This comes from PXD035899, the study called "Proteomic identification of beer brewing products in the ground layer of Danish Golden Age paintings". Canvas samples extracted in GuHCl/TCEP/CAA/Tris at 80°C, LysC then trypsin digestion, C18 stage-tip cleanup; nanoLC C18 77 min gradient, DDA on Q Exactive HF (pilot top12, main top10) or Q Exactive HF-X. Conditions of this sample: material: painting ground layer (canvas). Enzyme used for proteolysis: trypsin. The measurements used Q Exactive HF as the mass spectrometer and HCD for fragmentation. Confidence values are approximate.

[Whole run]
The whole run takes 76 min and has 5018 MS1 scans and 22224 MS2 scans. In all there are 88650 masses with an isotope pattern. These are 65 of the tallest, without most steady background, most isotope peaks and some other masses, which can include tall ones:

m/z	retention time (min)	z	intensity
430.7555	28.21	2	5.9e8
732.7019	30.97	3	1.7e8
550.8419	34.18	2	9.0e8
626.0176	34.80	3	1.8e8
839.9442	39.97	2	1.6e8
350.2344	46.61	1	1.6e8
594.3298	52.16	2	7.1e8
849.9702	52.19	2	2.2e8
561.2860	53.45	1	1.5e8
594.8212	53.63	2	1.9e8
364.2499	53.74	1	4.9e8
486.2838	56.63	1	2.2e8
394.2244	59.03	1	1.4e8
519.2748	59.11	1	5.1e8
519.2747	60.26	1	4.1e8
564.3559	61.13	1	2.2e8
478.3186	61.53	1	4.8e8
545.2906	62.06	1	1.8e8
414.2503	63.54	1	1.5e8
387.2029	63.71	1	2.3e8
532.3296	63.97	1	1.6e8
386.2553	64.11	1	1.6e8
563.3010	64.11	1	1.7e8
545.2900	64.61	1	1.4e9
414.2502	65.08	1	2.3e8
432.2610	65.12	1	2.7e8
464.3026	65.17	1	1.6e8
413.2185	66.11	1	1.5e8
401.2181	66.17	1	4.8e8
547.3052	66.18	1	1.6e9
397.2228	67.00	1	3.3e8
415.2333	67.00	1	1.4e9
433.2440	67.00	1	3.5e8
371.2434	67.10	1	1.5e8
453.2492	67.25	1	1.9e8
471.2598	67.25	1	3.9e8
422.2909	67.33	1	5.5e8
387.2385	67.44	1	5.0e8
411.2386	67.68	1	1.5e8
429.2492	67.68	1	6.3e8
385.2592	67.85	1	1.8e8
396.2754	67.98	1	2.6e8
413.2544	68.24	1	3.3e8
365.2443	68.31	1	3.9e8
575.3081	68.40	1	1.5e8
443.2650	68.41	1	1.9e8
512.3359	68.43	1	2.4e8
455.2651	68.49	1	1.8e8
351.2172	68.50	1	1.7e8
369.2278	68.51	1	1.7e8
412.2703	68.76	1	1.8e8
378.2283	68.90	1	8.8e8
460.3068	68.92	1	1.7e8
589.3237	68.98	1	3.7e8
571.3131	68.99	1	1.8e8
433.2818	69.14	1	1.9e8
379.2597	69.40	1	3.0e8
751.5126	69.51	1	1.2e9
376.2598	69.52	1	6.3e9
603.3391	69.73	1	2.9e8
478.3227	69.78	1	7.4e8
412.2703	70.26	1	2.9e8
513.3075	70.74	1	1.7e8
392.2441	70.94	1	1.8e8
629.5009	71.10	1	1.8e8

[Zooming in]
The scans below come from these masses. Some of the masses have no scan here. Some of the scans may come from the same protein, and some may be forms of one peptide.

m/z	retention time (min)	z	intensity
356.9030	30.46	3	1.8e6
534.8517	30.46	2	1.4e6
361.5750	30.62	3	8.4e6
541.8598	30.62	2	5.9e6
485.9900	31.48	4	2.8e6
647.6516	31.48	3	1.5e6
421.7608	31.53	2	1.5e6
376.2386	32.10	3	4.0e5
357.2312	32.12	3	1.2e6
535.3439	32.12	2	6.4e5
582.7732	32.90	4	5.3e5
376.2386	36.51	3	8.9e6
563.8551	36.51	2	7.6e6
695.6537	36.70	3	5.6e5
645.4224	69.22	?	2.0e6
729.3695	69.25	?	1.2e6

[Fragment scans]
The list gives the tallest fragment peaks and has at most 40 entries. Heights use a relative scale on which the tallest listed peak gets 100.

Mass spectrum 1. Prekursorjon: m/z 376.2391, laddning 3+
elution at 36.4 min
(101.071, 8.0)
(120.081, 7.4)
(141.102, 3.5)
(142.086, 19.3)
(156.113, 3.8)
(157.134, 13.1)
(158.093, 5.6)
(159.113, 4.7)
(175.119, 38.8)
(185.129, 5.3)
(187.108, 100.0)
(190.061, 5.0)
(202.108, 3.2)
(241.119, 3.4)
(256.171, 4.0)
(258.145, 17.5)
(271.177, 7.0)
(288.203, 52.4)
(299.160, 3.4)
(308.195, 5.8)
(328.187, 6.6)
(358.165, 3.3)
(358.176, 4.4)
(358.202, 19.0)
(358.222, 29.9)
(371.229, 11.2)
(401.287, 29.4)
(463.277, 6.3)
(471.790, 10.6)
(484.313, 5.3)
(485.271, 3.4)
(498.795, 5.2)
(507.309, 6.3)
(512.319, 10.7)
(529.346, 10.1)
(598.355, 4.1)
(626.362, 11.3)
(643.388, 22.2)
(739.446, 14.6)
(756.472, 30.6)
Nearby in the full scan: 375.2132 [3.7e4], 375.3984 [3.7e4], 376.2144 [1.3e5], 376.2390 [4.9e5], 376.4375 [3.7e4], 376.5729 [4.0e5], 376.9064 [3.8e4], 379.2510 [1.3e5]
Rank 1: LAK(cm)LNQLLR
P(correct): 0.75
Peaks accounted for: 101.071 imm. Q; 157.134 a2; 158.093 y1-NH3; 175.119 y1; 185.129 b2; 258.145 int AK(cm); 271.177 y2-NH3; 288.203 y2; 371.229 b3; 401.287 y3; 463.277 y7-NH3^2+; 471.790 y7^2+; 484.313 b4; 485.271 int AK(cm)LN; 498.795 y8-NH3^2+; 507.309 y8^2+; 512.319 y4-NH3; 529.346 y4; 598.355 b5; 626.362 y5-NH3; 643.388 y5; 739.446 y6-NH3; 756.472 y6

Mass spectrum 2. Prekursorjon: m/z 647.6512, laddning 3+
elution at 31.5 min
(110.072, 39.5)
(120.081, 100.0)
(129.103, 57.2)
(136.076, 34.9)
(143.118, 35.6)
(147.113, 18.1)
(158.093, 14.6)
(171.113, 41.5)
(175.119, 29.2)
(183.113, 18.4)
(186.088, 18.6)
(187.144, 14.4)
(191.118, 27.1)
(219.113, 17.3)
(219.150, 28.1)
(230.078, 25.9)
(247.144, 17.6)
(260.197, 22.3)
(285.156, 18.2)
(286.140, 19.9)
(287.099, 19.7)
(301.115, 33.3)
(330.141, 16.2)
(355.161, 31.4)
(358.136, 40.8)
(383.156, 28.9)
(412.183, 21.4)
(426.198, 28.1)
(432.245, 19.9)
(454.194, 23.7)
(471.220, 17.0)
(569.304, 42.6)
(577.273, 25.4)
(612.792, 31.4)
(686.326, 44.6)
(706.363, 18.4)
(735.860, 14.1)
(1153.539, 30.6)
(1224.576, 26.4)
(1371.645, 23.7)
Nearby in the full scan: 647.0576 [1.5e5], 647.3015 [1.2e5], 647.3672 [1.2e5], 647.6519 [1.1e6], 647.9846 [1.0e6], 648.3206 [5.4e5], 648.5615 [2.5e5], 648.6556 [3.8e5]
Rank 1: LGDNAVFAGENFHHGDKL
P(correct): 0.99
Peaks accounted for: 110.072 imm. H; 120.081 imm. F; 143.118 a2; 158.093 int NA-CO; 171.113 b2; 186.088 int NA; 191.118 int FA-CO; 219.113 int FA; 219.150 int VF-CO; 230.078 int DN; 247.144 int VF; 260.197 y2; 285.156 y5^2+; 286.140 b3; 287.099 int GDN; 301.115 int DNA; 358.136 int GDNA; 383.156 b4-NH3; 432.245 y4; 454.194 b5-NH3; 471.220 b5; 569.304 y5; 577.273 y10^2+; 612.792 y11^2+; 686.326 y12^2+; 706.363 y6; 735.860 y13^2+; 1153.539 y10; 1224.576 y11; 1371.645 y12

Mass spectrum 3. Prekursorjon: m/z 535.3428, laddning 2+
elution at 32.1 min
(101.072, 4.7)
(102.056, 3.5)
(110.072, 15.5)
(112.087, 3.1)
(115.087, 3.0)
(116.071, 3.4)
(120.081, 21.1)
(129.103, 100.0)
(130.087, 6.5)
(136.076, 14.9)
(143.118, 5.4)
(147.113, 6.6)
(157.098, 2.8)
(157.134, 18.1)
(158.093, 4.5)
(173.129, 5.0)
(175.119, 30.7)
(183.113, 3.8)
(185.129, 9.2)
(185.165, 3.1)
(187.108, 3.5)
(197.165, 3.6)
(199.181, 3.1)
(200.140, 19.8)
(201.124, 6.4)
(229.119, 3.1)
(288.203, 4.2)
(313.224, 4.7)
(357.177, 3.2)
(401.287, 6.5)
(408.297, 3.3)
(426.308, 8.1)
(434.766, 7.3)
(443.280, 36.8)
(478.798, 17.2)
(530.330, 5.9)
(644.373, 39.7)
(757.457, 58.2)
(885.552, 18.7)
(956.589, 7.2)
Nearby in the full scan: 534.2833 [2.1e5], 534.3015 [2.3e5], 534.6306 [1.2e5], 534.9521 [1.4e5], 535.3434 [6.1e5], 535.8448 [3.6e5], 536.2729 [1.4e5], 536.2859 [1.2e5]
Rank 1: LAKLNQ(deam)LLR
P(correct): 0.98
Peaks accounted for: 112.087 imm. R-NH3; 157.134 a2; 158.093 y1-NH3; 175.119 y1; 185.129 b2; 200.140 int AK; 288.203 y2; 313.224 b3; 357.177 int LNQ(deam); 401.287 y3; 408.297 b4-H2O; 426.308 b4; 434.766 y7-NH3^2+; 443.280 y7^2+; 478.798 y8^2+; 530.330 y4; 644.373 y5; 757.457 y6; 885.552 y7; 956.589 y8

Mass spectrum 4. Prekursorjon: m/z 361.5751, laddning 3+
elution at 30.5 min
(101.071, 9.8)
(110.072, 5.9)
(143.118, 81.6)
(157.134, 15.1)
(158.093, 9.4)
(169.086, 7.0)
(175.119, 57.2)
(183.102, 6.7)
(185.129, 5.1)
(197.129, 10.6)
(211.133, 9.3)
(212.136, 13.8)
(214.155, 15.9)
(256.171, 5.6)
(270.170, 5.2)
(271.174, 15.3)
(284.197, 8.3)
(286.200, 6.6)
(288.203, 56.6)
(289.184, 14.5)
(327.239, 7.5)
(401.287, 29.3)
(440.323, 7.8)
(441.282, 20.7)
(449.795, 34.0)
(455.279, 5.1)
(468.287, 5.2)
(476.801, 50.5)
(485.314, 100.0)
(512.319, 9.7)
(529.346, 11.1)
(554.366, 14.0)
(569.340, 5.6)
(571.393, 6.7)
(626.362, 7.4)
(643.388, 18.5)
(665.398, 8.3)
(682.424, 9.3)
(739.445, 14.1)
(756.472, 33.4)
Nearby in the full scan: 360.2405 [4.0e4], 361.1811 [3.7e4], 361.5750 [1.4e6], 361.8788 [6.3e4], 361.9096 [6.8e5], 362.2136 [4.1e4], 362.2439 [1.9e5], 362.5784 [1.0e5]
Relative to scan 3, the neutral mass is about 13.03 Da heavier. The peaks in common include that scan's b2, y1, y2 and y3. Moved by the same mass, divided by the ion's charge: scan 3's y7^2+ to 449.795, y8^2+ to 485.314.
Rank 1: LAK(me)LNQLLR
P(correct): 0.90
Peaks accounted for: 101.071 imm. Q; 157.134 a2; 158.093 y1-NH3; 175.119 y1; 185.129 b2; 214.155 int AK(me); 271.174 y2-NH3; 288.203 y2; 327.239 b3; 401.287 y3; 440.323 b4; 441.282 y7-NH3^2+; 449.795 y7^2+; 476.801 y8-NH3^2+; 485.314 y8^2+; 512.319 y4-NH3; 529.346 y4; 554.366 b5; 626.362 y5-NH3; 643.388 y5; 665.398 b6-NH3; 682.424 b6; 739.445 y6-NH3; 756.472 y6

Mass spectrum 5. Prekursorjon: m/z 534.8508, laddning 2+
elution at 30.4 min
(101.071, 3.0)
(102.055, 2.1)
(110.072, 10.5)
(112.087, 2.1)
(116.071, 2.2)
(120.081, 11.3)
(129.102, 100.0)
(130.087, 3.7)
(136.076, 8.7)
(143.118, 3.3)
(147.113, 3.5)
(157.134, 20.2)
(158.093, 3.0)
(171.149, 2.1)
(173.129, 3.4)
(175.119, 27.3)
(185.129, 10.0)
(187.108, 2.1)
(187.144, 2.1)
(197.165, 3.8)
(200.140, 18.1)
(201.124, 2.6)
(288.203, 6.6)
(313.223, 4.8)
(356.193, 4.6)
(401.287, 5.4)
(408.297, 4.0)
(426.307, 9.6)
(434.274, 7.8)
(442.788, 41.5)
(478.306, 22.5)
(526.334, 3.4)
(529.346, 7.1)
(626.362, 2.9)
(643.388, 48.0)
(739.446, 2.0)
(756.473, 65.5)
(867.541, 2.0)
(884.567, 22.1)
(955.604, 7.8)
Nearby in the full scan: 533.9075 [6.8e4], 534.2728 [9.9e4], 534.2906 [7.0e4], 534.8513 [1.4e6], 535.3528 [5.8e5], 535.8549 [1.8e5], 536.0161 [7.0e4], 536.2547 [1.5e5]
Against scan 3, the neutral mass is about 0.98 Da lighter. Shared peaks include scan 3's b2, b3, b4, y1, y2 and y3. Moved by the same mass, divided by the ion's charge: that scan's y4 to 529.346, y5 to 643.388, y6 to 756.473, y7 to 884.567, y7^2+ to 442.788.
Rank 1: LAKLNQLLR
P(correct): 0.99
Peaks accounted for: 101.071 imm. Q; 112.087 imm. R-NH3; 157.134 a2; 158.093 y1-NH3; 175.119 y1; 185.129 b2; 200.140 int AK; 288.203 y2; 313.223 b3; 356.193 int LNQ; 401.287 y3; 408.297 b4-H2O; 426.307 b4; 434.274 y7-NH3^2+; 442.788 y7^2+; 478.306 y8^2+; 526.334 p-NH3^2+; 529.346 y4; 626.362 y5-NH3; 643.388 y5; 739.446 y6-NH3; 756.473 y6; 867.541 y7-NH3; 884.567 y7; 955.604 y8

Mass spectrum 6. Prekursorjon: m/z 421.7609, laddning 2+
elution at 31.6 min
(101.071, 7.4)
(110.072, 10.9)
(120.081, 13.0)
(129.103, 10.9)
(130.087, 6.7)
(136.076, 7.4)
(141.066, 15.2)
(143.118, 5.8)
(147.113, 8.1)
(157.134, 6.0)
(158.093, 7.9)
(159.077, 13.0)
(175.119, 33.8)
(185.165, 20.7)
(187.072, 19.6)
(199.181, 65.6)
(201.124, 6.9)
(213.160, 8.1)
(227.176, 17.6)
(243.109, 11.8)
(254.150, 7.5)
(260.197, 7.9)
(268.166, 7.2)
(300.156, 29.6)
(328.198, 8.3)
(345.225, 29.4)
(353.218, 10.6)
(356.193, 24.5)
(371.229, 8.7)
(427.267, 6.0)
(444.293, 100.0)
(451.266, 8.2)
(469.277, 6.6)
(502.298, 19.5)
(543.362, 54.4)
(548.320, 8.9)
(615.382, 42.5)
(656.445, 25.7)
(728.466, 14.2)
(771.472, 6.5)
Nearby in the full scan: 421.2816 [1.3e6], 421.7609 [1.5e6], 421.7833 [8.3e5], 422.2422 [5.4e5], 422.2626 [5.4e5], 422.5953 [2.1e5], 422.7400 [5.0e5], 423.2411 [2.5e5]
Rank 1: ADLVVGLR
P(correct): 0.99
Peaks accounted for: 158.093 y1-NH3; 159.077 a2; 175.119 y1; 185.165 int LV-CO; 187.072 b2; 213.160 int LV; 300.156 b3; 328.198 y3-NH3; 345.225 y3; 427.267 y4-NH3; 444.293 y4; 543.362 y5; 656.445 y6; 771.472 y7

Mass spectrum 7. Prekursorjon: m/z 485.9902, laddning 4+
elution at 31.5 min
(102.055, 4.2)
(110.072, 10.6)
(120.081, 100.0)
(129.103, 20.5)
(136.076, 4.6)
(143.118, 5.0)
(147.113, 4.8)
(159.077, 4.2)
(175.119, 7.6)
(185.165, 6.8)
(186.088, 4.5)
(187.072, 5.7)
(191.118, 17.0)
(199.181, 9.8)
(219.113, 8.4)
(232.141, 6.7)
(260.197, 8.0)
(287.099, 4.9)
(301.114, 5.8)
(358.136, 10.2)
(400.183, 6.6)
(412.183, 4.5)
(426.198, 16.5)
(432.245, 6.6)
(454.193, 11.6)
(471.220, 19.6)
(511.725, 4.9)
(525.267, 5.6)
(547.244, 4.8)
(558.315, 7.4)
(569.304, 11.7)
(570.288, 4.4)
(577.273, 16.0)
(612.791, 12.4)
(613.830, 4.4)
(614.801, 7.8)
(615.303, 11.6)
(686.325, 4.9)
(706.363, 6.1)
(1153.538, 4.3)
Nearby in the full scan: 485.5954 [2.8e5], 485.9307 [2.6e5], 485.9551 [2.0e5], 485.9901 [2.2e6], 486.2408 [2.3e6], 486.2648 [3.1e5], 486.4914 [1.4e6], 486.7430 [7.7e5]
The same neutral mass as scan 2, in a different charge state and at about the same time. Recurring here: that scan's y2, y4, y5, y6, y10, y10^2+, y11^2+ and y12^2+.
Rank 1: LGDNAVFAGENFHHGDKL
P(correct): 0.99
Peaks accounted for: 102.055 imm. E; 110.072 imm. H; 120.081 imm. F; 143.118 a2; 159.077 int GE-CO; 186.088 int NA; 187.072 int GE; 191.118 int FA-CO; 219.113 int FA; 260.197 y2; 287.099 int GDN; 301.114 int DNA; 358.136 int GDNA; 400.183 b4; 432.245 y4; 454.193 b5-NH3; 471.220 b5; 569.304 y5; 570.288 b6; 577.273 y10^2+; 612.791 y11^2+; 686.325 y12^2+; 706.363 y6; 1153.538 y10

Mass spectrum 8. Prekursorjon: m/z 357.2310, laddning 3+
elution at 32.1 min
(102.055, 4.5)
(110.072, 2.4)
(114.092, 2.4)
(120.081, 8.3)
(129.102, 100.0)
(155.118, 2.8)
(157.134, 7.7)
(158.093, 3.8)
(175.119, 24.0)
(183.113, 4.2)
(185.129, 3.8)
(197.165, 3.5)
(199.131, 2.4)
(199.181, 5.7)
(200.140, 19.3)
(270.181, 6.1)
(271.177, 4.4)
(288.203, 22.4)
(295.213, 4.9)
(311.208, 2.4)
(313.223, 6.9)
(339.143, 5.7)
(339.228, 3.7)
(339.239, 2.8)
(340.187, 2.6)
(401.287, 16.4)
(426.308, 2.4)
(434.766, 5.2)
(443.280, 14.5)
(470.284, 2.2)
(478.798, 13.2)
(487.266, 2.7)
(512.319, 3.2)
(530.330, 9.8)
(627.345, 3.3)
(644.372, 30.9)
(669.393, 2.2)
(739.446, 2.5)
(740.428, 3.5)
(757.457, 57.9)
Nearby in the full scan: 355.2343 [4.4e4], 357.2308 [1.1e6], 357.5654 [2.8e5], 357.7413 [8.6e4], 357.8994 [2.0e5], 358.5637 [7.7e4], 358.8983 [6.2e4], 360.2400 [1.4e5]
The same neutral mass as scan 3, in a different charge state and at about the same time. The peaks in common include scan 3's y1, y2, y3, y4, y5, y6, y7^2+ and y8^2+.
Rank 1: LAKLNQ(deam)LLR
P(correct): 0.99
Peaks accounted for: 157.134 a2; 158.093 y1-NH3; 175.119 y1; 185.129 b2; 200.140 int AK; 271.177 y2-NH3; 288.203 y2; 295.213 b3-H2O; 313.223 b3; 401.287 y3; 426.308 b4; 434.766 y7-NH3^2+; 443.280 y7^2+; 470.284 y8-NH3^2+; 478.798 y8^2+; 512.319 y4-H2O; 530.330 y4; 627.345 y5-NH3; 644.372 y5; 669.393 b6; 740.428 y6-NH3; 757.457 y6

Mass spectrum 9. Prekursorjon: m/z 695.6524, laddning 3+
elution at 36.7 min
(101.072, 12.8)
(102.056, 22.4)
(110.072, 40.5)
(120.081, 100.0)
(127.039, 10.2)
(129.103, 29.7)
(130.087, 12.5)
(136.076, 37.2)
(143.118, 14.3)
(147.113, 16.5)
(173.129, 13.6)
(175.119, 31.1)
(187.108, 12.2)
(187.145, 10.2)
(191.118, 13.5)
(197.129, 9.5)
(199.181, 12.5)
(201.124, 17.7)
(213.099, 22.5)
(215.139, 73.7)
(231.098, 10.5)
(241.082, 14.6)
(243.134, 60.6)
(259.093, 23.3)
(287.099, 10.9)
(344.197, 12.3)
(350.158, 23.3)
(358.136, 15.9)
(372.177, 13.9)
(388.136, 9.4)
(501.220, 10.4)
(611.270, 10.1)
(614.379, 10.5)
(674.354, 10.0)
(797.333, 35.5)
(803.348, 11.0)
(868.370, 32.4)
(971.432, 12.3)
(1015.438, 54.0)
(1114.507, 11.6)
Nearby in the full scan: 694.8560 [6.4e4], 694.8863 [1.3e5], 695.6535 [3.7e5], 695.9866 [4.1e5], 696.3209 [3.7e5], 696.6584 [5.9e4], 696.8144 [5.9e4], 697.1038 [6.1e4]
Rank 1: IEEELGDNAVFAGENFHHG
P(correct): 0.99
Peaks accounted for: 102.056 imm. E; 110.072 imm. H; 120.081 imm. F; 213.099 y2; 215.139 a2; 231.098 int EE-CO; 241.082 int EE-H2O; 243.134 b2; 259.093 int EE; 287.099 int GDN; 350.158 y3; 358.136 int GDNA; 372.177 b3; 388.136 int EEE; 501.220 b4; 611.270 y5; 797.333 y7; 868.370 y8; 971.432 b9; 1015.438 y9; 1114.507 y10

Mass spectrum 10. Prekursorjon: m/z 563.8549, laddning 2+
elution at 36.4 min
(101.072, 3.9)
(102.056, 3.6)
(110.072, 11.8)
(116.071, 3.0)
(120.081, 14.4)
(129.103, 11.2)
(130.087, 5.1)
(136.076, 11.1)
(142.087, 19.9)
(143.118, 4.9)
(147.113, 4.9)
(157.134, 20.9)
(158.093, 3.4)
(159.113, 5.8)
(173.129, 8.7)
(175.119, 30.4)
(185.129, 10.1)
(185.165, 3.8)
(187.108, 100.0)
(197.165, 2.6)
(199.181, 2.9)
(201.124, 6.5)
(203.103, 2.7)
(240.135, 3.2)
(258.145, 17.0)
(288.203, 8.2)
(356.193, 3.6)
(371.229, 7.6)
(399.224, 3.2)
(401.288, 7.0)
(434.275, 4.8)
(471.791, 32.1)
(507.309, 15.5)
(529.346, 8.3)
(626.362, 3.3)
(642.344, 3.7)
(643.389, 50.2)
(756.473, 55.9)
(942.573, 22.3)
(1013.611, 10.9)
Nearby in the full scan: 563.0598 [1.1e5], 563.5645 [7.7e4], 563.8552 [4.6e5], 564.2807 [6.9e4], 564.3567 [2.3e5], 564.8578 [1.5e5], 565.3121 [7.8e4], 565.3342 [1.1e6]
Against scan 5, this peptide measures about 58.01 Da heavier. Shared peaks include that scan's b2, y1, y2, y3, y4, y5 and y6. Shifted by that mass, divided by the ion's charge: that scan's b3 to 371.229, y7 to 942.573, y7^2+ to 471.791, y8 to 1013.611, y8^2+ to 507.309.
Rank 1: LAK(cm)LNQLLR
P(correct): 0.75
Peaks accounted for: 101.072 imm. Q; 157.134 a2; 158.093 y1-NH3; 175.119 y1; 185.129 b2; 258.145 int AK(cm); 288.203 y2; 356.193 int LNQ; 371.229 b3; 401.288 y3; 471.791 y7^2+; 507.309 y8^2+; 529.346 y4; 626.362 y5-NH3; 643.389 y5; 756.473 y6; 942.573 y7; 1013.611 y8

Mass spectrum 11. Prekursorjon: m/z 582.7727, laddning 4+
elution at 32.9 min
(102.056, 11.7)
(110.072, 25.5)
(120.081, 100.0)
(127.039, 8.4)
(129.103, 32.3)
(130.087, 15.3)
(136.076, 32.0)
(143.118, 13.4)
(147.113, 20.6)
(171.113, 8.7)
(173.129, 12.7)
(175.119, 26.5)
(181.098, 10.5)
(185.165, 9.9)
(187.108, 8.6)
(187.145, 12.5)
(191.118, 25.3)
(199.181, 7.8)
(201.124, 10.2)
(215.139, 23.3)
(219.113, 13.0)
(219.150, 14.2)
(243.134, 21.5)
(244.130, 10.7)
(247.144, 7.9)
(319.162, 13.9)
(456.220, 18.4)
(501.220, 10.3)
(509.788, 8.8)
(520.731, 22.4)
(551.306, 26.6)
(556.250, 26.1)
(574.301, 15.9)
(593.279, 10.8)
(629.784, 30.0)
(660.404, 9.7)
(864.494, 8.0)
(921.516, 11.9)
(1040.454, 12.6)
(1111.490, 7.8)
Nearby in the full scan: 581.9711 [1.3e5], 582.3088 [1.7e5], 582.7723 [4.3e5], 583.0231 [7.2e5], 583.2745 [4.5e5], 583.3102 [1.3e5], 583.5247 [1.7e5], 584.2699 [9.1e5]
Relative to scan 9, this peptide measures about 243.13 Da heavier. Shared peaks include scan 9's b2 and b4. Moved by the same mass: scan 9's y2 to 456.220 (y4 here), y3 to 593.279 (y5 here), y7 to 1040.454 (y9 here), y8 to 1111.490 (y10 here).
Rank 1: IEEELGDNAVFAGENFHHGDK
P(correct): 0.90
Peaks accounted for: 102.056 imm. E; 110.072 imm. H; 120.081 imm. F; 129.103 y1-H2O; 130.087 y1-NH3; 143.118 int LG-CO; 147.113 y1; 171.113 int LG; 191.118 int FA-CO; 215.139 a2; 219.113 int FA; 219.150 int VF-CO; 243.134 b2; 244.130 y2-H2O; 247.144 int VF; 319.162 y3; 456.220 y4; 501.220 b4; 520.731 y9^2+; 556.250 y10^2+; 593.279 y5; 629.784 y11^2+; 1040.454 y9; 1111.490 y10

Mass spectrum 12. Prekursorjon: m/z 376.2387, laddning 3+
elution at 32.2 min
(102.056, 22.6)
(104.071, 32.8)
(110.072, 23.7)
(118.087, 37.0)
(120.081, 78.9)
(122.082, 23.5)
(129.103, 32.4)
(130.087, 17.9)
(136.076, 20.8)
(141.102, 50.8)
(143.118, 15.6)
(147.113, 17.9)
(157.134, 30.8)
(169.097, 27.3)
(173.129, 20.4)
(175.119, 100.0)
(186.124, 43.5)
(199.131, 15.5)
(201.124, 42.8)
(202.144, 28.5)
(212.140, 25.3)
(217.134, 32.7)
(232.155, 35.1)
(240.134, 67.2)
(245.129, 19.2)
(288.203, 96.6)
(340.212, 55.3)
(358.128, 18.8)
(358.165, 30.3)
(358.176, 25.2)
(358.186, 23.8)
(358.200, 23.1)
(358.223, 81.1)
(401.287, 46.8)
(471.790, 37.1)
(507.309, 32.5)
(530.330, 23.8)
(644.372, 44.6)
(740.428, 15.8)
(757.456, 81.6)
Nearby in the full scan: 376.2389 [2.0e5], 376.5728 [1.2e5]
Compared with scan 5, this peptide measures about 58.01 Da heavier. Recurring here: scan 5's y1, y2 and y3. Shifted by that mass, divided by the ion's charge: scan 5's y7^2+ to 471.790, y8^2+ to 507.309.
Rank 1: LAK(cm)LNQLLR
P(correct): 0.70
Peaks accounted for: 157.134 a2; 175.119 y1; 288.203 y2; 401.287 y3; 471.790 y7^2+; 507.309 y8^2+

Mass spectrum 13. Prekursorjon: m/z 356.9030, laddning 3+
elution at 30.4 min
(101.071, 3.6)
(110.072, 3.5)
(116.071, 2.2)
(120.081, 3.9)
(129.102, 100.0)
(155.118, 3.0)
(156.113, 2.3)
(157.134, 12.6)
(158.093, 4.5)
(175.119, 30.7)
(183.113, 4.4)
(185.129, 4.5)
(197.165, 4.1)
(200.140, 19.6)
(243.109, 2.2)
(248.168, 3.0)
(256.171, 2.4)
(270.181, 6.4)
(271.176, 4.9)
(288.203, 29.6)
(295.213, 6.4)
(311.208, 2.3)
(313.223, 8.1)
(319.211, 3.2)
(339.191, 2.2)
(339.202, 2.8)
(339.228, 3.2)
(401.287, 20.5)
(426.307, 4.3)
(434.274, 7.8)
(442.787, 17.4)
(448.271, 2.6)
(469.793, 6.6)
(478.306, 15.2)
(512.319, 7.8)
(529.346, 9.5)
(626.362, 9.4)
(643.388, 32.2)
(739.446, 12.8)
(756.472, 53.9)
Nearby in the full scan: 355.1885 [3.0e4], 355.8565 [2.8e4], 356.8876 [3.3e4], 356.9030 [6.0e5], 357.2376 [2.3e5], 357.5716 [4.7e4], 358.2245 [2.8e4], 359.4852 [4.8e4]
The same neutral mass as scan 5, in a different charge state and at about the same time. Shared peaks include that scan's y1, y2, y3, y4, y5, y6, y7^2+ and y8^2+.
Rank 1: LAKLNQLLR
P(correct): 0.99
Peaks accounted for: 101.071 imm. Q; 157.134 a2; 158.093 y1-NH3; 175.119 y1; 185.129 b2; 200.140 int AK; 243.109 int NQ; 271.176 y2-NH3; 288.203 y2; 295.213 b3-H2O; 313.223 b3; 401.287 y3; 426.307 b4; 434.274 y7-NH3^2+; 442.787 y7^2+; 469.793 y8-NH3^2+; 478.306 y8^2+; 512.319 y4-NH3; 529.346 y4; 626.362 y5-NH3; 643.388 y5; 739.446 y6-NH3; 756.472 y6

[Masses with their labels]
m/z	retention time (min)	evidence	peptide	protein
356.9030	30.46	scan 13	LAKLNQLLR	ENO1 (or a close relative)
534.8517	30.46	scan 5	LAKLNQLLR	ENO1 (or a close relative)
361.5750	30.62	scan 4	LAK(me)LNQLLR	ENO1 (or a close relative)
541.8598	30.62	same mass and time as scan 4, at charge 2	LAK(me)LNQLLR	ENO1 (or a close relative)
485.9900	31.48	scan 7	LGDNAVFAGENFHHGDKL	ENO1
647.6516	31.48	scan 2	LGDNAVFAGENFHHGDKL	ENO1
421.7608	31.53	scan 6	ADLVVGLR	ENO1 (or a close relative)
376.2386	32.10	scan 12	LAK(cm)LNQLLR (uncertain)	ENO1 (or a close relative), if the peptide is right
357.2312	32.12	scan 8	LAKLNQ(deam)LLR	ENO1 (or a close relative)
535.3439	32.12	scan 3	LAKLNQ(deam)LLR	ENO1 (or a close relative)
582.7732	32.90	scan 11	IEEELGDNAVFAGENFHHGDK	ENO1
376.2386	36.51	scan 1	LAK(cm)LNQLLR (uncertain)	ENO1 (or a close relative), if the peptide is right
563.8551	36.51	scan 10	LAK(cm)LNQLLR (uncertain)	ENO1 (or a close relative), if the peptide is right
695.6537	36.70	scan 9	IEEELGDNAVFAGENFHHG	ENO1
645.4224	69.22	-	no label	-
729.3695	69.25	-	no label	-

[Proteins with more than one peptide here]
- Scans 2, 3, 4, 5, 6, 7, 8, 9, 11 and 13: 5 peptides of Enolase 1 (ENO1, P00924, Saccharomyces cerevisiae). These scans cover residues 385-392 and 407-437 of its 437 residues. 2 of the peptides could also come from a close relative. Scans 1, 10 and 12 may belong here too.